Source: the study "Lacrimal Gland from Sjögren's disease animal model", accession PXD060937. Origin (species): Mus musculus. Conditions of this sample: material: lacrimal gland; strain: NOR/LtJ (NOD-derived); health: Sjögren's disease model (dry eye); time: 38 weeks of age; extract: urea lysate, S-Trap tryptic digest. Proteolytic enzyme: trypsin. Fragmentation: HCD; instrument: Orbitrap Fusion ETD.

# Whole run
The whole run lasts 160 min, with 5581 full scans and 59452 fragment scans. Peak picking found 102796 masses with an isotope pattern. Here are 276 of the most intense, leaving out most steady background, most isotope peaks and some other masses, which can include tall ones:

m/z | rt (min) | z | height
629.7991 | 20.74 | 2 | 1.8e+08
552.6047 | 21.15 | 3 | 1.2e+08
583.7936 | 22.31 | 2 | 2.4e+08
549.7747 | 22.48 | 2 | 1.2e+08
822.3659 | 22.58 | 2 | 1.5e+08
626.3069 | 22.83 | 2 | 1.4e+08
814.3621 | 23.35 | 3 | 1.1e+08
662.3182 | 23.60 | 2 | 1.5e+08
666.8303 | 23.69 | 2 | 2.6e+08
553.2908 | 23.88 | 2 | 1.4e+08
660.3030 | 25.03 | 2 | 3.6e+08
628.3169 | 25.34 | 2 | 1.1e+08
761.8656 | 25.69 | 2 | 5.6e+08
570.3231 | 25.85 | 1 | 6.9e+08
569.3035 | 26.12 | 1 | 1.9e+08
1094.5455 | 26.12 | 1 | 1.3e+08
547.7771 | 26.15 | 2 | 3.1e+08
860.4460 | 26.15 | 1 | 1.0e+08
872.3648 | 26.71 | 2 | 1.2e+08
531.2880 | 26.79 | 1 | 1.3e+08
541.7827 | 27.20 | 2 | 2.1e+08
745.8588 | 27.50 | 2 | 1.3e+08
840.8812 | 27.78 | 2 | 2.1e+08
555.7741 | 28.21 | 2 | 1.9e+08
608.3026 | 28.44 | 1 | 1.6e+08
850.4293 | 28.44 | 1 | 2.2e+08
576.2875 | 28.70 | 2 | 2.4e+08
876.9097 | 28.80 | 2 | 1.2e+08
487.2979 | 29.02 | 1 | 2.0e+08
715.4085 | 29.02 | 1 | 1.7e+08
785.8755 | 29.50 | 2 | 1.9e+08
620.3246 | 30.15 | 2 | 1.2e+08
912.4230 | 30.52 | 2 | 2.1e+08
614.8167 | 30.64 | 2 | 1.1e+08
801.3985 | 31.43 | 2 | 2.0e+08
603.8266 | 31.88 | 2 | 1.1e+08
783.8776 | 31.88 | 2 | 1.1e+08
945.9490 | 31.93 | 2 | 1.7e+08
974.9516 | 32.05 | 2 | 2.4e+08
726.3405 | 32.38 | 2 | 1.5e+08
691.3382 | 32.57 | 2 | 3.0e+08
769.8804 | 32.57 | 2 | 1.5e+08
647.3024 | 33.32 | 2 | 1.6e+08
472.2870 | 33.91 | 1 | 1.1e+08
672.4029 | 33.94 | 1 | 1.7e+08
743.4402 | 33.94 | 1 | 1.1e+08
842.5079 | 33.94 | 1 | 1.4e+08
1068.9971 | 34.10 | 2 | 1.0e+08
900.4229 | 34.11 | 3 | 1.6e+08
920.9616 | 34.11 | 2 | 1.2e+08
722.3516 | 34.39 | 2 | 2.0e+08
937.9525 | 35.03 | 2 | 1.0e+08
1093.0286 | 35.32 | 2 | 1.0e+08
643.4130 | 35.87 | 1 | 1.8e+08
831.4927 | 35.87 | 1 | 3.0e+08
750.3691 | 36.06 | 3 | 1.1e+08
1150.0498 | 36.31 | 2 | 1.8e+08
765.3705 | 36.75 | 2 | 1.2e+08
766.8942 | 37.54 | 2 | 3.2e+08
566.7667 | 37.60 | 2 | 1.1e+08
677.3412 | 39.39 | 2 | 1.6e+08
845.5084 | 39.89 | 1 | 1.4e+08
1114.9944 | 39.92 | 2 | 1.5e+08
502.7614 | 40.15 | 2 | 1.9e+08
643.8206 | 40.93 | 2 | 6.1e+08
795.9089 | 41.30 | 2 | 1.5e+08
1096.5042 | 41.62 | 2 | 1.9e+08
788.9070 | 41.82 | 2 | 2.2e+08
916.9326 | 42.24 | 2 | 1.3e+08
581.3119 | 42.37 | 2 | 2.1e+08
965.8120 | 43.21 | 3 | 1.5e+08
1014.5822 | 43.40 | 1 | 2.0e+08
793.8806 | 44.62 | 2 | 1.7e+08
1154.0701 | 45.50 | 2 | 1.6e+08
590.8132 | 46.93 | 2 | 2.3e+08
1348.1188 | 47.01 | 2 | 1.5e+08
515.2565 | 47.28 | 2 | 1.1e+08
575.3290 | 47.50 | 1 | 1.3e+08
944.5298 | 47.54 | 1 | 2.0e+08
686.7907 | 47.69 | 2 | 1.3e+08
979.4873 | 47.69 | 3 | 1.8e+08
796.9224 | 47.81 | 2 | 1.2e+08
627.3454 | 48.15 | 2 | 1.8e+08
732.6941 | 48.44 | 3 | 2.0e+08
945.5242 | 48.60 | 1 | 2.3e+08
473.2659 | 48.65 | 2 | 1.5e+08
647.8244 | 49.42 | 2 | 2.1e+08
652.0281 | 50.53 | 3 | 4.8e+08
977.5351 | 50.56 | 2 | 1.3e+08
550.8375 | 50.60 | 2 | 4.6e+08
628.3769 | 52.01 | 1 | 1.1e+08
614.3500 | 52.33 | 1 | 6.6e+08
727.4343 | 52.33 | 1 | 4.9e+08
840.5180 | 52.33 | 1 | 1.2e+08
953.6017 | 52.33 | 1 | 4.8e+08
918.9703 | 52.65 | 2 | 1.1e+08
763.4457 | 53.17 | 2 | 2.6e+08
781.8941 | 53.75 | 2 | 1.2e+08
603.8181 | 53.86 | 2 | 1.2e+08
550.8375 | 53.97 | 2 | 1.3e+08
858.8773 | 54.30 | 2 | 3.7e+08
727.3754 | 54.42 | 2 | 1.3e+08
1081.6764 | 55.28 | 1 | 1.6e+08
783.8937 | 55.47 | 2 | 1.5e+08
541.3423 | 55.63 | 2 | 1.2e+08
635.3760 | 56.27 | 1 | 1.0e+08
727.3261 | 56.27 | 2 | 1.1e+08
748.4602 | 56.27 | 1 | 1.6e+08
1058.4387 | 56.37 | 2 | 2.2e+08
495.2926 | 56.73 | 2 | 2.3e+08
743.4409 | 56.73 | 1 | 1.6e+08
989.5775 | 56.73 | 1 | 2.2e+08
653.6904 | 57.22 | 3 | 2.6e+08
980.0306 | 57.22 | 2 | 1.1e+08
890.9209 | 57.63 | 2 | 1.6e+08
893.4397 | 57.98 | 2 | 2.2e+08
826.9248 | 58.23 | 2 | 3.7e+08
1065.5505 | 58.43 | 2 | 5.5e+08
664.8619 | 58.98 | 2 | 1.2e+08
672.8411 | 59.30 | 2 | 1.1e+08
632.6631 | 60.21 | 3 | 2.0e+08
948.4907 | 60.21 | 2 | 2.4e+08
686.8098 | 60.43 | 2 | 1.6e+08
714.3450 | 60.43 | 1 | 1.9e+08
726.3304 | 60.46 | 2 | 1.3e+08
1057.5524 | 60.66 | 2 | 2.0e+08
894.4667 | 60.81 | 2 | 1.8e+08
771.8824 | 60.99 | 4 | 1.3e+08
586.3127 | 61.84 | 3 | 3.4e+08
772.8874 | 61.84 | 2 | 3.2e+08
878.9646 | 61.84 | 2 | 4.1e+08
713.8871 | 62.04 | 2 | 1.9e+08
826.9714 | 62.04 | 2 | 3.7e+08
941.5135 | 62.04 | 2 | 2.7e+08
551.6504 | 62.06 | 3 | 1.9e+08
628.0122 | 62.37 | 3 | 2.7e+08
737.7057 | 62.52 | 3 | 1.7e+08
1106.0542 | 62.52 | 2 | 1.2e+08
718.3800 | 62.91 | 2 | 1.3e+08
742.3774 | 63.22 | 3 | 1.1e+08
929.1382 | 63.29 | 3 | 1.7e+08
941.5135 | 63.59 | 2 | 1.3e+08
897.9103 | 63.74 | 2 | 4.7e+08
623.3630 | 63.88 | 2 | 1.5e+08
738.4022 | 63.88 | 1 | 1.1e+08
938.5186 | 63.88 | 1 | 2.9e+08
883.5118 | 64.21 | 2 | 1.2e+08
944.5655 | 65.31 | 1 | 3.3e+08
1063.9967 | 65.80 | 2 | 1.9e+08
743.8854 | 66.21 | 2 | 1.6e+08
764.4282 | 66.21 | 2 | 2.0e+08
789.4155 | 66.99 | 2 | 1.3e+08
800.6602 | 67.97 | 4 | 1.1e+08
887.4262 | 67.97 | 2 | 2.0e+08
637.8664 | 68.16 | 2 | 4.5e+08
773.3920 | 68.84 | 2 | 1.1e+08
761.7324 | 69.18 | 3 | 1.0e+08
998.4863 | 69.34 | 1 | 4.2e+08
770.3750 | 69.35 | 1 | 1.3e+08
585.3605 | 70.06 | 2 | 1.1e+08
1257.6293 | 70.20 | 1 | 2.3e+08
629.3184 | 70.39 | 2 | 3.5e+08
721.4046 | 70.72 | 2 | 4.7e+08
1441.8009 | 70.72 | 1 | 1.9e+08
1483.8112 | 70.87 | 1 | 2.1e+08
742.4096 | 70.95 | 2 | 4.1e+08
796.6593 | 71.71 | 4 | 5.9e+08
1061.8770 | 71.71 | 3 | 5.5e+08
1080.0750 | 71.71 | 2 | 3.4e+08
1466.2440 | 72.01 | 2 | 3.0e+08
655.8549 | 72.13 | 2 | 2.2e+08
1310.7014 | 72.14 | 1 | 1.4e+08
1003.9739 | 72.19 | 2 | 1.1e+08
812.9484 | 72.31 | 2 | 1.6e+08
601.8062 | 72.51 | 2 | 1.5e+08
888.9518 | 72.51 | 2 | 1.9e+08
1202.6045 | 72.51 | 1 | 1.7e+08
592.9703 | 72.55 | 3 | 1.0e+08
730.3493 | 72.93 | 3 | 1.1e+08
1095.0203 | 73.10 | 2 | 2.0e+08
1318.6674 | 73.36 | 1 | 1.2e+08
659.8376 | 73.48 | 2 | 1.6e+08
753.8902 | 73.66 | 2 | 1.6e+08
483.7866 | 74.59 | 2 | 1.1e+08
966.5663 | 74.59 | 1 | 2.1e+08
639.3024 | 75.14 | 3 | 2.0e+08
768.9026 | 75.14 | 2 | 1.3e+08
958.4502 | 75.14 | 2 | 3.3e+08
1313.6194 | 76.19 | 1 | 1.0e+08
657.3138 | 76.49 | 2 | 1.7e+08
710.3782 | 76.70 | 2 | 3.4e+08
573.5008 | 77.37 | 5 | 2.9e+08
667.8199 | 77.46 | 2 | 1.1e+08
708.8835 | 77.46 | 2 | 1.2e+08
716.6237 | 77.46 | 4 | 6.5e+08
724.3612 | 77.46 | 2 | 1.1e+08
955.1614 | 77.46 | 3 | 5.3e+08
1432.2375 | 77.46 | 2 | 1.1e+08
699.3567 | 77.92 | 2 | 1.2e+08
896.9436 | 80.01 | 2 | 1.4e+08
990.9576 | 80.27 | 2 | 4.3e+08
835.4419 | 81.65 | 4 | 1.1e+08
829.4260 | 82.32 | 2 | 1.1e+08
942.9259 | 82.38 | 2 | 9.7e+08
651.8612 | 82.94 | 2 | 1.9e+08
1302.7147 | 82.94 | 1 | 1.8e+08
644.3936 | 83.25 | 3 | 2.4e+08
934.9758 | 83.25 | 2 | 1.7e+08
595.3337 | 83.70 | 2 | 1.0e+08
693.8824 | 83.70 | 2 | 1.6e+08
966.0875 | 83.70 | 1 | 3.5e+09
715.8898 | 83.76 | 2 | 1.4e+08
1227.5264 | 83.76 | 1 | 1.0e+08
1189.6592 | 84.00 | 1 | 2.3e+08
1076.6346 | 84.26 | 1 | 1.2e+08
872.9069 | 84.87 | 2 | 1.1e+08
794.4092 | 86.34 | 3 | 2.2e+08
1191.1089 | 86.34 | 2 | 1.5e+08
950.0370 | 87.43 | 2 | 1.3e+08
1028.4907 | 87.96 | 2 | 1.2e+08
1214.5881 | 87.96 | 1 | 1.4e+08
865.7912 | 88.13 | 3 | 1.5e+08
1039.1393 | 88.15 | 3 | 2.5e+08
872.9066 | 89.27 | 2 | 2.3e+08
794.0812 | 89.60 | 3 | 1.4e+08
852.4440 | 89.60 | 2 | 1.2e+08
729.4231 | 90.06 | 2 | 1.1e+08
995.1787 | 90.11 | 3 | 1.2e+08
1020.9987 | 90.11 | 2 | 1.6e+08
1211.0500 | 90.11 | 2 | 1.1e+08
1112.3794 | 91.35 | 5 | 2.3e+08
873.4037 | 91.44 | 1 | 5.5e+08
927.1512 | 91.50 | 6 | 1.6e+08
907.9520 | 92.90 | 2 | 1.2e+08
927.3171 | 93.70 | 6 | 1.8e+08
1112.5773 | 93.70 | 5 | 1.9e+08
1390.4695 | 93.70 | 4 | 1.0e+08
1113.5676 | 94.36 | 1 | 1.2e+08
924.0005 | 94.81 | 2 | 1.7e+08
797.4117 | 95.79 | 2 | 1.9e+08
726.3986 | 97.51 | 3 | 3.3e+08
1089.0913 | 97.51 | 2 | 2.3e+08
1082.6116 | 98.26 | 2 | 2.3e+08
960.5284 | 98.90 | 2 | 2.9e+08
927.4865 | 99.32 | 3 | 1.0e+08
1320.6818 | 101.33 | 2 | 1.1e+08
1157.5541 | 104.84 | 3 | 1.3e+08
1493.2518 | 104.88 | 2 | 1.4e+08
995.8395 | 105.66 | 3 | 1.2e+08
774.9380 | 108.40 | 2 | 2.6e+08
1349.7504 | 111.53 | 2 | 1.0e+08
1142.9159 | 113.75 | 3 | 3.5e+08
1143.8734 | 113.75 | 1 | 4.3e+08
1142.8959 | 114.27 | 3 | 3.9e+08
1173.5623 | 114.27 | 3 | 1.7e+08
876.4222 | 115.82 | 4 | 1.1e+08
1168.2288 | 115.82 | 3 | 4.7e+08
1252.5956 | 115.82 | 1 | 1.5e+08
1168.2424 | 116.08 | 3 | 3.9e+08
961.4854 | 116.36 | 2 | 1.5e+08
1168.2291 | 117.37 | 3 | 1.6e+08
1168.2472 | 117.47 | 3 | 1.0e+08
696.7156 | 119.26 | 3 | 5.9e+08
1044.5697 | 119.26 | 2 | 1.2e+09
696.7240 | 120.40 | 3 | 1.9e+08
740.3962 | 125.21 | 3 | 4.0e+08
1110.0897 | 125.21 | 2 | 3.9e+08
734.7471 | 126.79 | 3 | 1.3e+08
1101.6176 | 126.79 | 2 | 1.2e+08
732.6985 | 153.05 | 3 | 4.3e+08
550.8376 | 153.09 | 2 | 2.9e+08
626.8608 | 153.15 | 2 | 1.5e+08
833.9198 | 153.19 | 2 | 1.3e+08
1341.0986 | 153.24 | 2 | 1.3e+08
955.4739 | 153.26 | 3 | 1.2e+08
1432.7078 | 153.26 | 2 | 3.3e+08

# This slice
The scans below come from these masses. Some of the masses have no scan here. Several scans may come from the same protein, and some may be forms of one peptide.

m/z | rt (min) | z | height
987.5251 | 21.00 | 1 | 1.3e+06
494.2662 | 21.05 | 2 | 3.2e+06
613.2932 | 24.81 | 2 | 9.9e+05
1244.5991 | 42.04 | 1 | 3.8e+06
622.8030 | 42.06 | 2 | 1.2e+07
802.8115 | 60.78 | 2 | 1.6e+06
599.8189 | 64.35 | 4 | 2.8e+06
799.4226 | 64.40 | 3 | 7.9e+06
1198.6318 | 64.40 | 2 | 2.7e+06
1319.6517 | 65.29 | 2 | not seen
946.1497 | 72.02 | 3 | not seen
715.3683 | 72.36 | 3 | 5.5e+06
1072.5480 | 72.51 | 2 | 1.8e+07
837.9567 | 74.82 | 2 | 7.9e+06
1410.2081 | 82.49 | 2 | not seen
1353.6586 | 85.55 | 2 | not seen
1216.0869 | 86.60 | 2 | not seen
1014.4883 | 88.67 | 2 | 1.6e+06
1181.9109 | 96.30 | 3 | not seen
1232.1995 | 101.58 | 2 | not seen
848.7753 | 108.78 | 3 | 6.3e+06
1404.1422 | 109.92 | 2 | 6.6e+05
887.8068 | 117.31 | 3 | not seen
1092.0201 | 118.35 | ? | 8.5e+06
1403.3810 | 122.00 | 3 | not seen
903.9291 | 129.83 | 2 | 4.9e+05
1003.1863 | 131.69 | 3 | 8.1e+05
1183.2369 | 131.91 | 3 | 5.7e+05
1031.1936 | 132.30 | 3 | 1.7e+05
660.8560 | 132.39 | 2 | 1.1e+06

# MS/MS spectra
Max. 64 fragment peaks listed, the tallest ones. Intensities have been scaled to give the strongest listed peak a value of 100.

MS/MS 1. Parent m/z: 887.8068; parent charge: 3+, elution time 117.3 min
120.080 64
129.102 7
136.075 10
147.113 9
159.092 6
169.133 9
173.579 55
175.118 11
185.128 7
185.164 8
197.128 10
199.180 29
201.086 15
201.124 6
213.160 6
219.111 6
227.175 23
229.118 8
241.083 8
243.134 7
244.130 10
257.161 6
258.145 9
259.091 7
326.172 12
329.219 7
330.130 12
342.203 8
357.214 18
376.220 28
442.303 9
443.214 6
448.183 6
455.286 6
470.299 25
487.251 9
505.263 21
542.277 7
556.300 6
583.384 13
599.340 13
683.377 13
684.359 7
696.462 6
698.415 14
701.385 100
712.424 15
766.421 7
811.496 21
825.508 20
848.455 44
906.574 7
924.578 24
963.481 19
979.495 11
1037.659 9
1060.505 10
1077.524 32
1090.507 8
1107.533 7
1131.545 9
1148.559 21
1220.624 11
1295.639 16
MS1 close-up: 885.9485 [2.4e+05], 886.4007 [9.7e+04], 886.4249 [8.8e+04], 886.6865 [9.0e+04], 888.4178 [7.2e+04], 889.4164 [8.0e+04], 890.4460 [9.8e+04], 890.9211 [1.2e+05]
Suggested sequence: ILSGVILEVIAEEFANDFPVETQK
Match probability: 0.99
Interpreted peaks: 147.113 y1 | 376.220 y3 | 505.263 y4 | 701.385 y6 | 848.455 y7 | 963.481 y8 | 1077.524 y9 | 1148.559 y10 | 1295.639 y11 | 227.175 b2 | 470.299 b5 | 583.384 b6 | 696.462 b7 | 825.508 b8 | 924.578 b9 | 1037.659 b10 | 129.102 y1-H2O | 257.161 y2-H2O | 258.145 y2-NH3 | 487.251 y4-H2O | 244.130 y4-H2O++ | 683.377 y6-H2O | 684.359 y6-NH3 | 1060.505 y9-NH3 | 1131.545 y10-NH3 | 906.574 b9-H2O | 199.180 a2 | 442.303 a5 | 169.133 int PV-CO | 185.128 int IA | 185.164 int VI-CO | 197.128 int PV | 201.086 int AE | 201.124 int LS | 213.160 int VI | 219.111 int FA | 229.118 int EV | 241.083 int EE-H2O | 243.134 int LE | 259.091 int EE | 326.172 int PVE | 330.130 int AEE | 342.203 int LEV | 357.214 int LSGV | 443.214 int IAEE | 448.183 int FAND | 455.286 int VILE | 120.080 imm(F)

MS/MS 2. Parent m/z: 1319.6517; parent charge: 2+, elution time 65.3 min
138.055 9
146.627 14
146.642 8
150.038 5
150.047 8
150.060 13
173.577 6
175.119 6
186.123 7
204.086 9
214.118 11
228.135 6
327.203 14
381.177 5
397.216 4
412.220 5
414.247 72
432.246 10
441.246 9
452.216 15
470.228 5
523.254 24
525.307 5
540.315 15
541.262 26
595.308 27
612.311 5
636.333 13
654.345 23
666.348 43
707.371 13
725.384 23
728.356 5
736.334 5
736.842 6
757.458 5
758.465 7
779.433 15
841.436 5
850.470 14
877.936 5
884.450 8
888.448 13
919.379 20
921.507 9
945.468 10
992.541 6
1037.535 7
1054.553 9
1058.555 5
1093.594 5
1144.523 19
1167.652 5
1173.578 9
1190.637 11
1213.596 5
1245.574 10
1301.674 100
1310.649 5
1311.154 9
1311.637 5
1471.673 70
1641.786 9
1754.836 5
Suggested sequence: NVINVQTDLGIPETPKPSC(mmts)GDPAAR
Match probability: 0.99
Interpreted peaks: 175.119 y1 | 414.247 y4 | 919.379 y9 | 1144.523 y11 | 1245.574 y12 | 1471.673 y14 | 736.334 y14++ | 1641.786 y16 | 877.936 y17++ | 214.118 b2 | 327.203 b3 | 441.246 b4 | 540.315 b5 | 884.450 b8 | 1054.553 b10 | 1167.652 b11 | 397.216 y4-NH3 | 1037.535 b10-NH3 | 186.123 a2 | 1310.649 prec-H2O++ | 1311.154 prec-NH3++ | 736.842 y14++ 13C

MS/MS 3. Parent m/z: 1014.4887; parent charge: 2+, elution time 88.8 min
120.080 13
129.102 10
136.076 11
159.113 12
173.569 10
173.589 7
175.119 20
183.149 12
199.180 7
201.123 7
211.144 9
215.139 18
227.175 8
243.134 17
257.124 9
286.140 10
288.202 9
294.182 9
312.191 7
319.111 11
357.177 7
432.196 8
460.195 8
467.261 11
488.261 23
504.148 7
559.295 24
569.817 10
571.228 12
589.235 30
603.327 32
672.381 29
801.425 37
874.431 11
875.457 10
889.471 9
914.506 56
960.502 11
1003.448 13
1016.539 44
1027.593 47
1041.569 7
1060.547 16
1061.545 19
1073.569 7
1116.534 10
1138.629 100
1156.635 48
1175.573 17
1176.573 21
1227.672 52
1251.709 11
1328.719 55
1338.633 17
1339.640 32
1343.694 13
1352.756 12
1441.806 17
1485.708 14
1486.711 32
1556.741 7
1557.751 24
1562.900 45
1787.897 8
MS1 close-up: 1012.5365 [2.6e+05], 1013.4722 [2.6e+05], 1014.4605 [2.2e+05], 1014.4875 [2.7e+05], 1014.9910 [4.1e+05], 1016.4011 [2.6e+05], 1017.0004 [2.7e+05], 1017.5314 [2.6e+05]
Suggested sequence: SVNGLAFYDWEN(deam)TELIR
Match probability: 0.85
Interpreted peaks: 875.457 y7 | 1061.545 y8 | 1176.573 y9 | 1339.640 y10 | 1486.711 y11 | 1557.751 y12 | 120.080 imm(F) | 136.076 imm(Y)

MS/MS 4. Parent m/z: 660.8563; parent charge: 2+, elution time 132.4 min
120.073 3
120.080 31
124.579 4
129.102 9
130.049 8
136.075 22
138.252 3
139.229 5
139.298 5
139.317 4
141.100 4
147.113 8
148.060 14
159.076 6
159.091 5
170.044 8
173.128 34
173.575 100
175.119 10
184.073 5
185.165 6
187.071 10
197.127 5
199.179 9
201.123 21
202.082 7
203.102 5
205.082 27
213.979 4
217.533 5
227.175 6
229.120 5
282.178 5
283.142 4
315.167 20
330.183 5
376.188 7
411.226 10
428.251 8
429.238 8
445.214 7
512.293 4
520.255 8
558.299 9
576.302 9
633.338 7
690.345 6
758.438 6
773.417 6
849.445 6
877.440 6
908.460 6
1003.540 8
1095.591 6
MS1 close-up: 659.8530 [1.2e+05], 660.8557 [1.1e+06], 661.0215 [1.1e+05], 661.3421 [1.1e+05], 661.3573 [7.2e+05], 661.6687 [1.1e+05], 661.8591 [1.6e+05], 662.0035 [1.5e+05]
Suggested sequence: SILDFISNLLGE
Match probability: 0.99
Interpreted peaks: 148.060 y1 | 205.082 y2 | 201.123 b2 | 429.238 b4 | 576.302 b5 | 1003.540 b9 | 130.049 y1-H2O | 187.071 y2-H2O | 411.226 b4-H2O | 173.128 a2 | 315.167 int ISN | 376.188 int LDF | 428.251 int ISNL | 120.080 imm(F)

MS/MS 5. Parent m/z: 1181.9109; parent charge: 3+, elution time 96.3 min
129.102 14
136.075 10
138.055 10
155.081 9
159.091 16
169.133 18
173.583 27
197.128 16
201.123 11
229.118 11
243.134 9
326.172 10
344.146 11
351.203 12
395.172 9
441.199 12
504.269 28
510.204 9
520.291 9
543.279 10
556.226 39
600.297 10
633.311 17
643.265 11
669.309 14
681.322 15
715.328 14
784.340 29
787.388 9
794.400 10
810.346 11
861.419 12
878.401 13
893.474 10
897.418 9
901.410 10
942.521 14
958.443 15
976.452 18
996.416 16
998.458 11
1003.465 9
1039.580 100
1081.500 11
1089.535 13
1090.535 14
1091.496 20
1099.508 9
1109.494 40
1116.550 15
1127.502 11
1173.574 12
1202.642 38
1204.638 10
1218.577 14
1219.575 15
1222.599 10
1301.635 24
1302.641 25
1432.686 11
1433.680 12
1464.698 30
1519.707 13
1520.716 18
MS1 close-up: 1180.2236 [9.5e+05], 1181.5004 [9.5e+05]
Suggested sequence: GFFNALHSELGQYPGITFC(mmts)NVYPGPVQSDIVK
Match probability: 0.90
Interpreted peaks: 942.521 y9 | 1039.580 y10 | 520.291 y10++ | 1202.642 y11 | 787.388 b7 | 1003.465 b9 | 1116.550 b10 | 1173.574 b11 | 1301.635 b12 | 1464.698 b13 | 129.102 y1-H2O | 633.311 b6-NH3 | 1099.508 b10-NH3 | 351.203 int PGPV | 136.075 imm(Y) | 1302.641 b12 13C
Probable co-eluting peptide: EPWDGKDGELPVEDDIDLSDVELDDLEKDEL (3+), giving 504.269 y4 | 861.419 y7 | 976.452 y8 | 1089.535 y9 | 1127.502 b10 | 1218.577 y10 | 1519.707 y13

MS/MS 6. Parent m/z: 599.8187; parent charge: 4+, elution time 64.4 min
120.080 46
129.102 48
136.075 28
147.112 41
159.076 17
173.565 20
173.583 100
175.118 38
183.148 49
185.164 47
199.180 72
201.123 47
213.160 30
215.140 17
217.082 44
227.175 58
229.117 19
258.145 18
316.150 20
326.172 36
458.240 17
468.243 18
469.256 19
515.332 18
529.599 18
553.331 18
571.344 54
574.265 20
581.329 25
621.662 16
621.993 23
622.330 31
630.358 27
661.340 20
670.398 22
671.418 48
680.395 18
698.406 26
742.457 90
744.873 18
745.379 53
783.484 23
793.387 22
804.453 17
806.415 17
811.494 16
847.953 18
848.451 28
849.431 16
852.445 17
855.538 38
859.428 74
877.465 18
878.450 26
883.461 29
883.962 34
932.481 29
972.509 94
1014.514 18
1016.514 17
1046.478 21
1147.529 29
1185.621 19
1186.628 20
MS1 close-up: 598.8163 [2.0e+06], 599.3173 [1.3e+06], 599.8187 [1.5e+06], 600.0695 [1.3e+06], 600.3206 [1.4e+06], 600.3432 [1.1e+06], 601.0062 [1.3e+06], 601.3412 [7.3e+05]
Suggested sequence: EKDILVLPLDLTDTSSHEAATK
Match probability: 0.90
Interpreted peaks: 147.112 y1 | 1046.478 y10 | 1147.529 y11 | 574.265 y11++ | 744.873 y14++ | 793.387 y15++ | 258.145 b2 | 698.406 b6 | 811.494 b7 | 129.102 y1-H2O | 468.243 b4-H2O | 581.329 b5-H2O | 680.395 b6-H2O

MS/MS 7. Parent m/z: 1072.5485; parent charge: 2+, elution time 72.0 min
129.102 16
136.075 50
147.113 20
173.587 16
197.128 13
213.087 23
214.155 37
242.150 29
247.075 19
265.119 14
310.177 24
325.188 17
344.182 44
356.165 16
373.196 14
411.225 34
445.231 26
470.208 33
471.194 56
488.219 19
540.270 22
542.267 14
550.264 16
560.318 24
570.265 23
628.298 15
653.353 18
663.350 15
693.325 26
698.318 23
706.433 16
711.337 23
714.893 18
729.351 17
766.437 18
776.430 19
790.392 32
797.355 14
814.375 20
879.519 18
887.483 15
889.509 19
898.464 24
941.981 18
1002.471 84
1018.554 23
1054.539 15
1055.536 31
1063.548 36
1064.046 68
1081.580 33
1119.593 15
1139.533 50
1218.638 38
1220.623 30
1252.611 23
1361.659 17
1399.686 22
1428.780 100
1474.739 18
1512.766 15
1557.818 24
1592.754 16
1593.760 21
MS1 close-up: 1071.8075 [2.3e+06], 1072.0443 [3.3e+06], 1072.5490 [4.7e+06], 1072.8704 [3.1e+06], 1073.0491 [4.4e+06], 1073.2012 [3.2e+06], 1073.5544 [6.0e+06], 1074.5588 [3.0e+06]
Suggested sequence: QLMDVEPIHSDILLETYK
Match probability: 0.99
Interpreted peaks: 147.113 y1 | 310.177 y2 | 411.225 y3 | 540.270 y4 | 653.353 y5 | 766.437 y6 | 879.519 y7 | 1081.580 y9 | 1218.638 y10 | 1428.780 y12 | 714.893 y12++ | 1557.818 y13 | 242.150 b2 | 373.196 b3 | 488.219 b4 | 129.102 y1-H2O | 356.165 b3-NH3 | 470.208 b4-H2O | 471.194 b4-NH3 | 570.265 b5-NH3 | 698.318 b6-H2O | 1474.739 b13-NH3 | 214.155 a2 | 1063.548 prec-H2O++ | 1064.046 prec-NH3++ | 247.075 int MD | 265.119 int TY | 344.182 int LET | 550.264 int PIHSD | 663.350 int PIHSDI | 136.075 imm(Y)

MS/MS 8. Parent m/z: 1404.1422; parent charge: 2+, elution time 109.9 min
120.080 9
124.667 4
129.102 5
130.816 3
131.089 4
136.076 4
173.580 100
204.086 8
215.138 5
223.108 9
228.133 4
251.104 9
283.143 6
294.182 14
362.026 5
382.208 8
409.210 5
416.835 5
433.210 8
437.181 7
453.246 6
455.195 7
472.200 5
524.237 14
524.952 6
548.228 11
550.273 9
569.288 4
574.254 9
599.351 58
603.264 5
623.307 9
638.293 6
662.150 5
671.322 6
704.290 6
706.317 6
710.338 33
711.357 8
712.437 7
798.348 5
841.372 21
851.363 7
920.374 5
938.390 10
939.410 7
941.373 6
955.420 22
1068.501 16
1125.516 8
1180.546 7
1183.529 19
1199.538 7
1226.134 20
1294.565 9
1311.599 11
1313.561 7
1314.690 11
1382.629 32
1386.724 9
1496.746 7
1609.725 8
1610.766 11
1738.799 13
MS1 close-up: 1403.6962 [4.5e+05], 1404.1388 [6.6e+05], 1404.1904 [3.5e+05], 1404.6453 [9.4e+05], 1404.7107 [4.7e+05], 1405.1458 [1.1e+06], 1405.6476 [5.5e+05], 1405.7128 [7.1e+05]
Suggested sequence: SYFGLDDASLENIAQDLNMSVDDFK
Match probability: 0.99
Interpreted peaks: 294.182 y2 | 409.210 y3 | 524.237 y4 | 623.307 y5 | 710.338 y6 | 841.372 y7 | 955.420 y8 | 1068.501 y9 | 1183.529 y10 | 1311.599 y11 | 1382.629 y12 | 1738.799 y15 | 251.104 b2 | 455.195 b4 | 129.102 y1-H2O | 437.181 b4-H2O | 550.273 b5-H2O | 851.363 b8-H2O | 938.390 b9-H2O | 1294.565 b12-H2O | 223.108 a2 | 228.133 int NI | 433.210 int FGLD | 120.080 imm(F) | 136.076 imm(Y)

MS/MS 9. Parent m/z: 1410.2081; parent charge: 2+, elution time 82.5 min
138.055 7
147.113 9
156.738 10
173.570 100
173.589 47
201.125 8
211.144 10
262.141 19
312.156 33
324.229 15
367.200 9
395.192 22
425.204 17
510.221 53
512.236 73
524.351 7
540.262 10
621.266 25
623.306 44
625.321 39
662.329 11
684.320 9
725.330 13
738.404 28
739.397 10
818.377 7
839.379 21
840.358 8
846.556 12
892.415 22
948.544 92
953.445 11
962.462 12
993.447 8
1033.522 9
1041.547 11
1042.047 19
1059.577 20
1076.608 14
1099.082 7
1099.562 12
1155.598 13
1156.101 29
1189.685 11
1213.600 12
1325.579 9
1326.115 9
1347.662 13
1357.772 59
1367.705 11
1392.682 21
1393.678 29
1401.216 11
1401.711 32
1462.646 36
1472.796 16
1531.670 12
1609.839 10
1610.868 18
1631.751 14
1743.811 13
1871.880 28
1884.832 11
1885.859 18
Suggested sequence: (pyro)-QSPVDIDTATAQHDPALQPLLISYDK
Match probability: 0.99
Interpreted peaks: 147.113 y1 | 262.141 y2 | 425.204 y3 | 512.236 y4 | 625.321 y5 | 738.404 y6 | 948.544 y8 | 1076.608 y9 | 1189.685 y10 | 1357.772 y12 | 1472.796 y13 | 1609.839 y14 | 1041.547 y19++ | 1155.598 y21++ | 395.192 b4 | 510.221 b5 | 623.306 b6 | 839.379 b8 | 1462.646 b14 | 1743.811 b17 | 1871.880 b18 | 1059.577 y9-NH3 | 892.415 b9-H2O | 993.447 b10-H2O | 367.200 a4 | 1401.216 prec-H2O++ | 1401.711 prec-NH3++ | 201.125 int IS | 211.144 int PL | 312.156 int PVD | 324.229 int PLL | 1042.047 y19++ 13C | 1156.101 y21++ 13C

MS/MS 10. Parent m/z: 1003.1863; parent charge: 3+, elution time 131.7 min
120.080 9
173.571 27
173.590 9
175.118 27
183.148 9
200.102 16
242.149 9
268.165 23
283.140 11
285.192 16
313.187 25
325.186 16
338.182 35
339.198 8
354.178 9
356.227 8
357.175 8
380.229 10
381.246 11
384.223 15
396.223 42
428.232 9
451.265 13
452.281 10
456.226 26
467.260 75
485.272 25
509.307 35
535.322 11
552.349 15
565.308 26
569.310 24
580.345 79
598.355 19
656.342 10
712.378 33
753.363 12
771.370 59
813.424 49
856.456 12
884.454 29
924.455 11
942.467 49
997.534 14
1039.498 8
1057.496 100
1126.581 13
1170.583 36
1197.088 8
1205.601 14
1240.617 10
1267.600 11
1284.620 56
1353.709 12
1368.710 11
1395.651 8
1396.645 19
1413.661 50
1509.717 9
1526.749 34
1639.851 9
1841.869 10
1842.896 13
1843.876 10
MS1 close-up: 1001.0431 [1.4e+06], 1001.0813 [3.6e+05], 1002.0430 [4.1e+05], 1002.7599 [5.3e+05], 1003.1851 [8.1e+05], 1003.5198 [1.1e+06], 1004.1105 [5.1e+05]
Suggested sequence: AGALATIPLGGMISDILENLDETFNLYR
Match probability: 0.99
Interpreted peaks: 175.118 y1 | 338.182 y2 | 451.265 y3 | 565.308 y4 | 712.378 y5 | 813.424 y6 | 942.467 y7 | 1057.496 y8 | 1170.583 y9 | 1284.620 y10 | 1413.661 y11 | 1526.749 y12 | 1205.601 y21++ | 200.102 b3 | 313.187 b4 | 384.223 b5 | 485.272 b6 | 598.355 b7 | 1368.710 b15 | 924.455 y7-H2O | 1267.600 y10-NH3 | 1395.651 y11-H2O | 1396.645 y11-NH3 | 1509.717 y12-NH3 | 1197.088 y21-NH3++ | 467.260 b6-H2O | 580.345 b7-H2O | 285.192 a4 | 356.227 a5 | 242.149 int GAL | 268.165 int PLG | 325.186 int PLGG | 357.175 int LEN | 381.246 int IPLG | 456.226 int PLGGM | 569.310 int PLGGMI | 120.080 imm(F)

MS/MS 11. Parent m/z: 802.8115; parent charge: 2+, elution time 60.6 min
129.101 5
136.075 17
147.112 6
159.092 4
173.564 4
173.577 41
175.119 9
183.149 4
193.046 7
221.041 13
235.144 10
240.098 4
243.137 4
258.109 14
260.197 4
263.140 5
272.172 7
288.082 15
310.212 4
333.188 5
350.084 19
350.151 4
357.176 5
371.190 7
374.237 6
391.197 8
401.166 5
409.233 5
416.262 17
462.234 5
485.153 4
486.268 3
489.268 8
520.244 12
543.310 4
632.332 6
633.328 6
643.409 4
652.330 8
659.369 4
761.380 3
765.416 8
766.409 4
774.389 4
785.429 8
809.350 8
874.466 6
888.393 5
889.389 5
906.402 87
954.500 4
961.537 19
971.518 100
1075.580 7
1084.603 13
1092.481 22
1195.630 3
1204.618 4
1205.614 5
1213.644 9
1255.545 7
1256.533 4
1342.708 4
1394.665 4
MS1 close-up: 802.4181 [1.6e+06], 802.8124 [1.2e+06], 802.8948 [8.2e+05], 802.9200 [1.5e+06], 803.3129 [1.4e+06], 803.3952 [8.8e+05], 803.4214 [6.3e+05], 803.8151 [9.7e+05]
Suggested sequence: C(mmts)AEYWPSMEEGTR
Match probability: 0.99
Interpreted peaks: 175.119 y1 | 333.188 y3 | 462.234 y4 | 809.350 y7 | 906.402 y8 | 1092.481 y9 | 1255.545 y10 | 221.041 b2 | 350.084 b3 | 888.393 y8-H2O | 889.389 y8-NH3 | 193.046 a2 | 136.075 imm(Y) | 159.092 imm(W)
Probable co-eluting peptide: YVQELPLETDGALR (2+), giving 263.140 b2 | 391.197 b3 | 416.262 y4 | 520.244 b4 | 633.328 b5 | 761.380 y7 | 874.466 y8 | 971.518 y9 | 1084.603 y10 | 1213.644 y11

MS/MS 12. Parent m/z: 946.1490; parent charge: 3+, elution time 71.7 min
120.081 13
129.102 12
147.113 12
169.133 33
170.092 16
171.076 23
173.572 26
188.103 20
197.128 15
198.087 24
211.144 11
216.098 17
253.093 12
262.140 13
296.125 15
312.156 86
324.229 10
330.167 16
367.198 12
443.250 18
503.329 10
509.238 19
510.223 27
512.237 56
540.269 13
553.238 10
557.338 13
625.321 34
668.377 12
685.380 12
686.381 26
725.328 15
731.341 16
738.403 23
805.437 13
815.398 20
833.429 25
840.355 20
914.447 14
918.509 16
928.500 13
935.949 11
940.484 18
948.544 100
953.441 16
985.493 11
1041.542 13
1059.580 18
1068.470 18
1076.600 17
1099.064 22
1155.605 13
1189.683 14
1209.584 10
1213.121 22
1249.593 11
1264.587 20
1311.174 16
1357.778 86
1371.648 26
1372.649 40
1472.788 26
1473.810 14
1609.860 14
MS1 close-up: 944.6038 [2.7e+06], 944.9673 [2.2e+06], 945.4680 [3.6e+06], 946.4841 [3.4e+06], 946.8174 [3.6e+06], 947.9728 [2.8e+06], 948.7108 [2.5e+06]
Against scan 9, the neutral mass is about 17.02 Da heavier. Recurring here: scan 9's y8, y9, y10, y12, y13, y14, y19++ and y21++.
Suggested sequence: QSPVDIDTATAQHDPALQPLLISYDK
Match probability: 0.99
Interpreted peaks: 147.113 y1 | 262.140 y2 | 512.237 y4 | 625.321 y5 | 738.403 y6 | 948.544 y8 | 1076.600 y9 | 1189.683 y10 | 1357.778 y12 | 1472.788 y13 | 1609.860 y14 | 805.437 y14++ | 1041.542 y19++ | 1099.064 y20++ | 1155.605 y21++ | 1213.121 y22++ | 1311.174 y24++ | 216.098 b2 | 129.102 y1-H2O | 1059.580 y9-NH3 | 198.087 b2-H2O | 296.125 b3-NH3 | 509.238 b5-H2O | 510.223 b5-NH3 | 1209.584 b12-H2O | 731.341 b14-H2O++ | 935.949 b18-H2O++ | 188.103 a2 | 940.484 prec-NH3+++ | 169.133 int PV-CO | 197.128 int PV | 211.144 int PL | 253.093 int HD | 312.156 int PVD | 324.229 int PLL | 330.167 int IDT | 540.269 int PVDID

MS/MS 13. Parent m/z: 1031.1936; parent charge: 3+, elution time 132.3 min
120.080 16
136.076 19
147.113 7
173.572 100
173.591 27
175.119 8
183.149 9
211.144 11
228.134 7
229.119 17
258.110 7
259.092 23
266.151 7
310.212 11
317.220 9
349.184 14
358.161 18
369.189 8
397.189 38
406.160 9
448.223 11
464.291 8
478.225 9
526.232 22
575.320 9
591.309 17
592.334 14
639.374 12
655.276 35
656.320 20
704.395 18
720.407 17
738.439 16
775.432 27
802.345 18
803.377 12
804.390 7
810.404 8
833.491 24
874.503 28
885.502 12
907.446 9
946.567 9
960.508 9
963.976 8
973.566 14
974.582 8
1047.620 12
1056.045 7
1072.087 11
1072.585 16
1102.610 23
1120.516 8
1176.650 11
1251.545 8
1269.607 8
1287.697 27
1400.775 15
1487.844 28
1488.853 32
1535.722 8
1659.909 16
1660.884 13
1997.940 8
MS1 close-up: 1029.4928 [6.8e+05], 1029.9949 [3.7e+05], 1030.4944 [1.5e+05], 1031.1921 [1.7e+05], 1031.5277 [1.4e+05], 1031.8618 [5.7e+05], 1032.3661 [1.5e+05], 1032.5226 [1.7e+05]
Suggested sequence: (pyro)-QWVEEFFPSVSLGDPTLETLLQQFGLK
Match probability: 0.99
Interpreted peaks: 147.113 y1 | 317.220 y3 | 464.291 y4 | 720.407 y6 | 833.491 y7 | 946.567 y8 | 1047.620 y9 | 1176.650 y10 | 1487.844 y13 | 1659.909 y15 | 1072.087 y20++ | 397.189 b3 | 526.232 b4 | 655.276 b5 | 802.345 b6 | 575.320 y5-NH3 | 369.189 a3 | 358.161 int VEE | 406.160 int EEF | 120.080 imm(F) | 1072.585 y20++ 13C | 1488.853 y13 13C

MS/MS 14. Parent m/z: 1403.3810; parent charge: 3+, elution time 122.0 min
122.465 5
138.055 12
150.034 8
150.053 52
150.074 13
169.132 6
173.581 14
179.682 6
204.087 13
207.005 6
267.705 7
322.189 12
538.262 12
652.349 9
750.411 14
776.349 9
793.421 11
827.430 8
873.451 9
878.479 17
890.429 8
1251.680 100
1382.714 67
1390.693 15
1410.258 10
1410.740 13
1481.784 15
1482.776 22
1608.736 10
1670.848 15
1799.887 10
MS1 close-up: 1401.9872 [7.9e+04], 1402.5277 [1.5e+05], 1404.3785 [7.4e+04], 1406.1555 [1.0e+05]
Suggested sequence: IFGAIEEESPLGFPVGGPGTNLNLESTVMPYLQVLSEFR
Match probability: 0.60
Interpreted peaks: 322.189 y2 | 538.262 y4 | 750.411 y6 | 878.479 y7 | 1251.680 y10 | 1382.714 y11 | 1481.784 y12 | 1390.693 b13 | 1482.776 y12 13C

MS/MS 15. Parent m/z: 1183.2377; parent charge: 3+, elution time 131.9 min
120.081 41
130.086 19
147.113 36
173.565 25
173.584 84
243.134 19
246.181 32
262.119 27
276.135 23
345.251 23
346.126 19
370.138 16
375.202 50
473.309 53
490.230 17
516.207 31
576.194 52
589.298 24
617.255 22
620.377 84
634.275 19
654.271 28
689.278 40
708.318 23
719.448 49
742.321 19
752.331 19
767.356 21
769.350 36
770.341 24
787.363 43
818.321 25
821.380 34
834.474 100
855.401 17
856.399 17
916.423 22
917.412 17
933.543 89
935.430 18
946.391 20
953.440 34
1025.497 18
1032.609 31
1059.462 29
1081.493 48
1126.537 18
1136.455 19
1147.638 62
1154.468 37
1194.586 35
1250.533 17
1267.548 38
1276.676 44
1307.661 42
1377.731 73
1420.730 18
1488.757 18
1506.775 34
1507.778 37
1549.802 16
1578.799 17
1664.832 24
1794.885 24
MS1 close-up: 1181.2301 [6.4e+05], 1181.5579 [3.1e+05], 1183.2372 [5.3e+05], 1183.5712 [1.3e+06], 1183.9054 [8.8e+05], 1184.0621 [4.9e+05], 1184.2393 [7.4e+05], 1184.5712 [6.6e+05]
Suggested sequence: DGSQQTGLFC(mmts)ALFNLLESAETEDVVDVFQVVK
Match probability: 0.99
Interpreted peaks: 147.113 y1 | 246.181 y2 | 345.251 y3 | 473.309 y4 | 620.377 y5 | 719.448 y6 | 834.474 y7 | 933.543 y8 | 1032.609 y9 | 1147.638 y10 | 1276.676 y11 | 1377.731 y12 | 1506.775 y13 | 1664.832 y15 | 1307.661 y23++ | 516.207 b5 | 617.255 b6 | 787.363 b8 | 1154.468 b11 | 1267.548 b12 | 130.086 y1-NH3 | 1488.757 y13-H2O | 370.138 b4-H2O | 769.350 b8-H2O | 770.341 b8-NH3 | 916.423 b9-H2O | 917.412 b9-NH3 | 1136.455 b11-H2O | 1250.533 b12-NH3 | 243.134 int LE | 262.119 int FN | 276.135 int FQ | 346.126 int TED | 375.202 int LFN | 490.230 int DVFQ | 120.081 imm(F) | 1507.778 y13 13C

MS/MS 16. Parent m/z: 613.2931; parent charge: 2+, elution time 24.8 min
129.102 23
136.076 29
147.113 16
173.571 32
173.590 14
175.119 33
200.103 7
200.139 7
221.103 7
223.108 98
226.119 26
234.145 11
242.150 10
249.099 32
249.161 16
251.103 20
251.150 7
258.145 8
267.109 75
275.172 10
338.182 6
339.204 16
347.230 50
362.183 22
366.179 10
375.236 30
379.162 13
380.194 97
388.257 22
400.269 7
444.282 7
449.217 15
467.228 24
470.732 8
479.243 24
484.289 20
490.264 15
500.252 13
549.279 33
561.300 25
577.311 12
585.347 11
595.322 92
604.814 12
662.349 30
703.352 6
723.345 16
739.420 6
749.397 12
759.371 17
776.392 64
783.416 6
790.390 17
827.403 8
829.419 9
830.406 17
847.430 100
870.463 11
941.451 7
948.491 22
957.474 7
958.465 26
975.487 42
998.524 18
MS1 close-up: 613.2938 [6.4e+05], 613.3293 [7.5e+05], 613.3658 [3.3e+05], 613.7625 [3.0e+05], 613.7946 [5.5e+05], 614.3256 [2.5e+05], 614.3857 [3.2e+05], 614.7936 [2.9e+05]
Suggested sequence: SYQANTADTVR
Match probability: 0.99
Interpreted peaks: 175.119 y1 | 375.236 y3 | 490.264 y4 | 561.300 y5 | 662.349 y6 | 776.392 y7 | 847.430 y8 | 975.487 y9 | 251.103 b2 | 379.162 b3 | 759.371 y7-NH3 | 829.419 y8-H2O | 830.406 y8-NH3 | 957.474 y9-H2O | 958.465 y9-NH3 | 479.243 y9-H2O++ | 223.108 a2 | 136.076 imm(Y)

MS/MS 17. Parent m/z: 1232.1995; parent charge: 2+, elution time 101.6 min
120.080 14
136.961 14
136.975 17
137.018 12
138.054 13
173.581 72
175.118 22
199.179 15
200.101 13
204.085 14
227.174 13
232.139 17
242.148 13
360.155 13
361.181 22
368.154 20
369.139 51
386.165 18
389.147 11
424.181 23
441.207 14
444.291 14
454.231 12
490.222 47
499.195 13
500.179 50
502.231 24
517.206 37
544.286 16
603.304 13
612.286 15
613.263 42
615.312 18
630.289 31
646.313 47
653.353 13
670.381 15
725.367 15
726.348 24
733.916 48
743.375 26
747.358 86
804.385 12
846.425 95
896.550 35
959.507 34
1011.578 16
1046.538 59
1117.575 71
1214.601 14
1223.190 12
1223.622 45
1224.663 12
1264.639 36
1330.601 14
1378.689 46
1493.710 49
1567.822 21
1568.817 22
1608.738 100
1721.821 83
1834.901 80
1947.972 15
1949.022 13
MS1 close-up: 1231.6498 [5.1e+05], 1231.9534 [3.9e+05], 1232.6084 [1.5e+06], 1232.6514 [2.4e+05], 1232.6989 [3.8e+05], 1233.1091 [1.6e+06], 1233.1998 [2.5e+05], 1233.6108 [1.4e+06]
Suggested sequence: VLEVLQLSDALRDDILPELGVR
Match probability: 0.90
Interpreted peaks: 175.118 y1 | 444.291 y4 | 670.381 y6 | 896.550 y8 | 1011.578 y9 | 733.916 y13++ | 1567.822 b14 | 653.353 y6-NH3 | 1223.190 prec-H2O++ | 1568.817 b14 13C
Probable co-eluting peptide: QAADMILLDDNFASIVTGVEEGR (2+), giving 200.101 b2 | 232.139 y2 | 361.181 y3 | 386.165 b4 | 490.222 y4 | 517.206 b5 | 630.289 b6 | 646.313 y6 | 743.375 b7 | 747.358 y7 | 846.425 y8 | 959.507 y9 | 1046.538 y10 | 1117.575 y11 | 1264.639 y12 | 1378.689 y13 | 1493.710 y14 | 1608.738 y15 | 1721.821 y16 | 1834.901 y17

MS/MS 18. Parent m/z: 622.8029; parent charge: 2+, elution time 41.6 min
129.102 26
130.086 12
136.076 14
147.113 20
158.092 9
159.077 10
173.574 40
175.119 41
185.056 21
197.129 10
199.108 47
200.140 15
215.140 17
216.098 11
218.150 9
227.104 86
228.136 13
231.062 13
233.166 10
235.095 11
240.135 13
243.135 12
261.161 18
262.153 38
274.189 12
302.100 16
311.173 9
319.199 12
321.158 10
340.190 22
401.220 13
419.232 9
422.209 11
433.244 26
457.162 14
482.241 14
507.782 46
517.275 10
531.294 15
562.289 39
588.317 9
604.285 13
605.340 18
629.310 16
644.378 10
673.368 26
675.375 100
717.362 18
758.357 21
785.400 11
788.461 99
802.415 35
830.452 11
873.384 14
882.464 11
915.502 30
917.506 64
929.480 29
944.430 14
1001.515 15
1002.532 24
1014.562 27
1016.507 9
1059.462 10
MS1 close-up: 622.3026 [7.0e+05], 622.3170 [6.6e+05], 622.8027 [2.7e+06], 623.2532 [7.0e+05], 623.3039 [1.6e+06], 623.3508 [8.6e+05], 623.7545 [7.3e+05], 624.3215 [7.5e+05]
Suggested sequence: DDPEILENTAK
Match probability: 0.99
Interpreted peaks: 147.113 y1 | 218.150 y2 | 319.199 y3 | 433.244 y4 | 562.289 y5 | 675.375 y6 | 788.461 y7 | 917.506 y8 | 1014.562 y9 | 507.782 y9++ | 231.062 b2 | 457.162 b4 | 129.102 y1-H2O | 130.086 y1-NH3 | 200.140 y2-H2O | 340.190 int PEI
Probable co-eluting peptide: ADDADEFGYSR (2+), giving 175.119 y1 | 262.153 y2 | 302.100 b3 | 482.241 y4 | 629.310 y5 | 758.357 y6 | 873.384 y7

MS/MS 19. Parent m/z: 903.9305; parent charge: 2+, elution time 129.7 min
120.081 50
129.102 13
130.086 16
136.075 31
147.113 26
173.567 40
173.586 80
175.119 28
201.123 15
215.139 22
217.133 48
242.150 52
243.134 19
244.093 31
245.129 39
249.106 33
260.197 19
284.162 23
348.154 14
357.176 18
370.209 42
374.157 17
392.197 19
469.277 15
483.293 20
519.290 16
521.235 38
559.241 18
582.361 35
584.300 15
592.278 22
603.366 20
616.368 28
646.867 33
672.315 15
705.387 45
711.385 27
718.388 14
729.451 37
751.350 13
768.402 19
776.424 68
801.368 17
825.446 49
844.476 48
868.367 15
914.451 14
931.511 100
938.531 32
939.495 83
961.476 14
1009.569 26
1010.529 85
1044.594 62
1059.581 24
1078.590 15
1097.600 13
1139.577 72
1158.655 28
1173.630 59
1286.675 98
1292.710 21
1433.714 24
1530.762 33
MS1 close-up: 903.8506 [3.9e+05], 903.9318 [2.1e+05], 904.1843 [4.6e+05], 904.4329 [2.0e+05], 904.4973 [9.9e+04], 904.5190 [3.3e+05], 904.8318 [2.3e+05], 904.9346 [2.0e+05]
Suggested sequence: C(mmts)VPFFEVYASVLSGSR
Match probability: 0.85
Interpreted peaks: 175.119 y1 | 519.290 y5 | 705.387 y7 | 776.424 y8 | 939.495 y9 | 584.300 y11++ | 868.367 b7 | 245.129 y2-NH3 | 120.081 imm(F) | 136.075 imm(Y)

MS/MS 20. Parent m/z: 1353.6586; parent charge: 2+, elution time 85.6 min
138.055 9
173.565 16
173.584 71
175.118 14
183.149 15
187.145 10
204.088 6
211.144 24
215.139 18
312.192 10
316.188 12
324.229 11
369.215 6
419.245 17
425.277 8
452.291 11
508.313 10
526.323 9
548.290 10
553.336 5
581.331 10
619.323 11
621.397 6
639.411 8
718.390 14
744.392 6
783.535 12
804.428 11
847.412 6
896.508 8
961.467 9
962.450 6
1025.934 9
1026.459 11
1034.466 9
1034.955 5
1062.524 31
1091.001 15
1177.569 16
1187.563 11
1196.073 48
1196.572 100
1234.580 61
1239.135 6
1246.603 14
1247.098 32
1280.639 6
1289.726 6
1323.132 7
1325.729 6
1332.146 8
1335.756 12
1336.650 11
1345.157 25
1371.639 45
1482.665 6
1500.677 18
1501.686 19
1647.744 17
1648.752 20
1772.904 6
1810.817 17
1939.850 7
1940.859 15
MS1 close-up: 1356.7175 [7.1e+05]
Suggested sequence: TLTPIIQEYFEHGDTNEVAEMLR
Match probability: 0.99
Interpreted peaks: 175.118 y1 | 419.245 y3 | 548.290 y4 | 619.323 y5 | 718.390 y6 | 961.467 y8 | 1062.524 y9 | 1177.569 y10 | 1234.580 y11 | 1371.639 y12 | 1500.677 y13 | 1647.744 y14 | 1810.817 y15 | 1939.850 y16 | 1034.466 y17++ | 1091.001 y18++ | 1196.073 y20++ | 1246.603 y21++ | 215.139 b2 | 316.188 b3 | 526.323 b5 | 639.411 b6 | 896.508 b8 | 1482.665 y13-H2O | 1025.934 y17-NH3++ | 1187.563 y20-NH3++ | 508.313 b5-H2O | 621.397 b6-H2O | 187.145 a2 | 1345.157 prec-NH3++ | 183.149 int PI-CO | 211.144 int PI | 312.192 int LTP | 324.229 int PII | 425.277 int LTPI | 452.291 int PIIQ | 581.331 int PIIQE | 744.392 int PIIQEY | 1196.572 y20++ 13C | 1247.098 y21++ 13C | 1501.686 y13 13C | 1648.752 y14 13C | 1940.859 y16 13C

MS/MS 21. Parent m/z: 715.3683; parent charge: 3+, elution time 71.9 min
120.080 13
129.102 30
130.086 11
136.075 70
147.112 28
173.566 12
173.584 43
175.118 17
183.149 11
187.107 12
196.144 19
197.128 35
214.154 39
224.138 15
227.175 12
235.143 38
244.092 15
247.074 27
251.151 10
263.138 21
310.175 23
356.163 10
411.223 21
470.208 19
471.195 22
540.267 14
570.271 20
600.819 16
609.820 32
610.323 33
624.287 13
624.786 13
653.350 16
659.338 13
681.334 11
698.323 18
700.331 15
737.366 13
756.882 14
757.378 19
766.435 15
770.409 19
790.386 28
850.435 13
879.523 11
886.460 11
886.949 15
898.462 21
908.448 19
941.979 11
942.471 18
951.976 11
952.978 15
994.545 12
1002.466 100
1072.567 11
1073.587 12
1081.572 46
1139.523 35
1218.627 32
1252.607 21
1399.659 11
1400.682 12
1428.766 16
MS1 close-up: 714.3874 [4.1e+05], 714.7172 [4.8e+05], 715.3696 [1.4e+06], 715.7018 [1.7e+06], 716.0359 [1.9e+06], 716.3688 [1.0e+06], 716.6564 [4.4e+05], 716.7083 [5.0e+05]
The same neutral mass as scan 7, at another charge and at about the same time. Shared peaks include scan 7's y3, y4, y5, y6, y7, y9, y10 and y12.
Suggested sequence: QLMDVEPIHSDILLETYK
Match probability: 0.99
Interpreted peaks: 147.112 y1 | 310.175 y2 | 411.223 y3 | 540.267 y4 | 653.350 y5 | 766.435 y6 | 879.523 y7 | 994.545 y8 | 1081.572 y9 | 1218.627 y10 | 609.820 y10++ | 1428.766 y12 | 886.460 y15++ | 951.976 y16++ | 129.102 y1-H2O | 130.086 y1-NH3 | 600.819 y10-H2O++ | 770.409 y13-H2O++ | 224.138 b2-H2O | 356.163 b3-NH3 | 470.208 b4-H2O | 471.195 b4-NH3 | 698.323 b6-H2O | 908.448 b8-H2O | 624.287 b11-H2O++ | 624.786 b11-NH3++ | 681.334 b12-NH3++ | 737.366 b13-H2O++ | 214.154 a2 | 227.175 int IL | 247.074 int MD | 251.151 int IH | 136.075 imm(Y) | 610.323 y10++ 13C

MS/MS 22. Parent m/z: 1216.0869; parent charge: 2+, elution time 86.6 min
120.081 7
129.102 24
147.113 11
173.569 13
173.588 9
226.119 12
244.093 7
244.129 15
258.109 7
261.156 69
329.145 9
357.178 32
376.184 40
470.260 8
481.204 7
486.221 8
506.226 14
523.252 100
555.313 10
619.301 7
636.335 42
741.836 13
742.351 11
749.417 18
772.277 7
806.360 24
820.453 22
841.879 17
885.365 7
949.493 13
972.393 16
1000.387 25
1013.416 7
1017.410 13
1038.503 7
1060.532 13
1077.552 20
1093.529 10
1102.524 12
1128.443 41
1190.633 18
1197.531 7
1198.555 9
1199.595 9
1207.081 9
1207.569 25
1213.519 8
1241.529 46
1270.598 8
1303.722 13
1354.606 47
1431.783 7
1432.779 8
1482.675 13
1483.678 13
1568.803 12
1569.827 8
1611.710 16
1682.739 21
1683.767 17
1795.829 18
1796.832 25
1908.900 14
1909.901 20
Suggested sequence: IDQLEC(mmts)DHQLIQEALIFDNK
Match probability: 0.99
Interpreted peaks: 147.113 y1 | 261.156 y2 | 376.184 y3 | 523.252 y4 | 636.335 y5 | 749.417 y6 | 820.453 y7 | 949.493 y8 | 1077.552 y9 | 1190.633 y10 | 1303.722 y11 | 1431.783 y12 | 357.178 b3 | 470.260 b4 | 1000.387 b8 | 1128.443 b9 | 1241.529 b10 | 1354.606 b11 | 1482.675 b12 | 741.836 b12++ | 1611.710 b13 | 806.360 b13++ | 1682.739 b14 | 841.879 b14++ | 1795.829 b15 | 1908.900 b16 | 129.102 y1-H2O | 244.129 y2-NH3 | 506.226 y4-NH3 | 619.301 y5-NH3 | 1060.532 y9-NH3 | 1093.529 y18-NH3++ | 972.393 a8 | 1207.081 prec-H2O++ | 1207.569 prec-NH3++ | 244.093 int DQ | 258.109 int QE | 329.145 int QEA | 486.221 int DQLE | 120.081 imm(F) | 1432.779 y12 13C | 1483.678 b12 13C | 1796.832 b15 13C | 1909.901 b16 13C

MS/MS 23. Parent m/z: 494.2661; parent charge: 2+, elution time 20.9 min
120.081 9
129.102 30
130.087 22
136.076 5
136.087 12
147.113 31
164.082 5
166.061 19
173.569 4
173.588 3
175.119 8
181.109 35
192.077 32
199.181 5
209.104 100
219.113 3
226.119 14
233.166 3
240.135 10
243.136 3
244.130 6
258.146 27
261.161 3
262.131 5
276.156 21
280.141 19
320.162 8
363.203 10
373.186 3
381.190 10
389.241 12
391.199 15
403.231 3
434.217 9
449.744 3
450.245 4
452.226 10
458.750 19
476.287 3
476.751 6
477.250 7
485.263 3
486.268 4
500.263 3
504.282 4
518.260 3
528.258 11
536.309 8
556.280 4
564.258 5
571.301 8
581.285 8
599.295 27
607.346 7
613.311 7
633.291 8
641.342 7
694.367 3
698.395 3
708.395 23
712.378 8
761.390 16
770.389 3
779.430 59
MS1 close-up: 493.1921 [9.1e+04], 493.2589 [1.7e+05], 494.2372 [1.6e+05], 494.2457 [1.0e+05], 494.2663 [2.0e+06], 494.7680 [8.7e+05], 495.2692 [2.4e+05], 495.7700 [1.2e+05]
Suggested sequence: AHATAFIEK
Match probability: 0.99
Interpreted peaks: 147.113 y1 | 276.156 y2 | 389.241 y3 | 536.309 y4 | 607.346 y5 | 708.395 y6 | 779.430 y7 | 458.750 y8++ | 209.104 b2 | 280.141 b3 | 381.190 b4 | 452.226 b5 | 599.295 b6 | 712.378 b7 | 129.102 y1-H2O | 130.087 y1-NH3 | 258.146 y2-H2O | 449.744 y8-H2O++ | 262.131 b3-H2O | 434.217 b5-H2O | 581.285 b6-H2O | 694.367 b7-H2O | 181.109 a2 | 571.301 a6 | 485.263 prec-H2O++ | 219.113 int AF | 226.119 int ATA-H2O | 233.166 int FI-CO | 243.136 int IE | 244.130 int ATA | 261.161 int FI | 320.162 int TAF | 391.199 int ATAF | 120.081 imm(F)

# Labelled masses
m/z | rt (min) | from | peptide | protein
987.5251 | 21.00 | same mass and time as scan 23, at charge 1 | AHATAFIEK | Scgb1b3
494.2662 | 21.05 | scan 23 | AHATAFIEK | Scgb1b3
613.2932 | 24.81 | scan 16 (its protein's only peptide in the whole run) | SYQANTADTVR | B4galnt1 (rests on one peptide)
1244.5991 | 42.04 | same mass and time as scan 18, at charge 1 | DDPEILENTAK | Scgb1b3
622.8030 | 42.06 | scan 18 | DDPEILENTAK | Scgb1b3
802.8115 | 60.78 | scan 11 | C(mmts)AEYWPSMEEGTR | Ptprc
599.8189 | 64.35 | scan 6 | EKDILVLPLDLTDTSSHEAATK | Dhrs7
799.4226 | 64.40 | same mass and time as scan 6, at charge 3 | EKDILVLPLDLTDTSSHEAATK | Dhrs7
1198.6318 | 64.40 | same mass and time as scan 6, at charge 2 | EKDILVLPLDLTDTSSHEAATK | Dhrs7
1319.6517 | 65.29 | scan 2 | NVINVQTDLGIPETPKPSC(mmts)GDPAAR | Ptprc
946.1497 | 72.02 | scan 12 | QSPVDIDTATAQHDPALQPLLISYDK | Ca2
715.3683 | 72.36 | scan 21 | QLMDVEPIHSDILLETYK | Ptprc
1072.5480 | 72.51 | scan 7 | QLMDVEPIHSDILLETYK | Ptprc
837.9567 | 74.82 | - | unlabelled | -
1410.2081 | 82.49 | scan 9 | (pyro)-QSPVDIDTATAQHDPALQPLLISYDK | Ca2
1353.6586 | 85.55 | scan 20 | TLTPIIQEYFEHGDTNEVAEMLR | Pdcd4
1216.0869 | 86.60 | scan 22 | IDQLEC(mmts)DHQLIQEALIFDNK | Actn1
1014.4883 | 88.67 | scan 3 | SVNGLAFYDWEN(deam)TELIR | Copb2
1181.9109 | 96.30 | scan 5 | GFFNALHSELGQYPGITFC(mmts)NVYPGPVQSDIVK | Dhrs7
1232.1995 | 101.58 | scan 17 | VLEVLQLSDALRDDILPELGVR | Cars1
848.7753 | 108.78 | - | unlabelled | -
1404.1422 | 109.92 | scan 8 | SYFGLDDASLENIAQDLNMSVDDFK | Tgtp1
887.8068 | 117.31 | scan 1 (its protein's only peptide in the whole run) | ILSGVILEVIAEEFANDFPVETQK | Cygb (rests on one peptide)
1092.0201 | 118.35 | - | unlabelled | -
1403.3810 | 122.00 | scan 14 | IFGAIEEESPLGFPVGGPGTNLNLESTVMPYLQVLSEFR (uncertain) | Cars1, if the peptide is right
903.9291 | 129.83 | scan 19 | C(mmts)VPFFEVYASVLSGSR | Scgb2b12
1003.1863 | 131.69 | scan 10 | AGALATIPLGGMISDILENLDETFNLYR | Tgtp1
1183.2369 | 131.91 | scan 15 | DGSQQTGLFC(mmts)ALFNLLESAETEDVVDVFQVVK | Ptprc
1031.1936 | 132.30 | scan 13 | (pyro)-QWVEEFFPSVSLGDPTLETLLQQFGLK | Lmf2
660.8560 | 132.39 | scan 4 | SILDFISNLLGE | Scgb2b12

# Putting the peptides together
- Scans 2, 7, 11, 15 and 21: 4 peptides of Receptor-type tyrosine-protein phosphatase C (Ptprc, P06800). These scans cover residues 366-390, 615-632, 751-763 and 1159-1190 of its 1293 residues.
- Scans 4 and 19: 2 peptides of ABPBG12 (Scgb2b12, S4R2L0). These scans cover residues 24-39 and 101-112 of its 112 residues.
- Scans 5 and 6: 2 peptides of Dehydrogenase/reductase SDR family member 7 (Dhrs7, Q9CXR1). These scans cover residues 102-123 and 212-243 of its 338 residues.
- Scans 8 and 10: 2 peptides of T-cell-specific guanine nucleotide triphosphate-binding protein 1 (Tgtp1, Q62293). These scans cover residues 276-328 of its 415 residues.
- Scans 18 and 23: 2 peptides of ABPA3 (Scgb1b3, J3QJY4). These scans cover residues 53-63 and 78-86 of its 93 residues.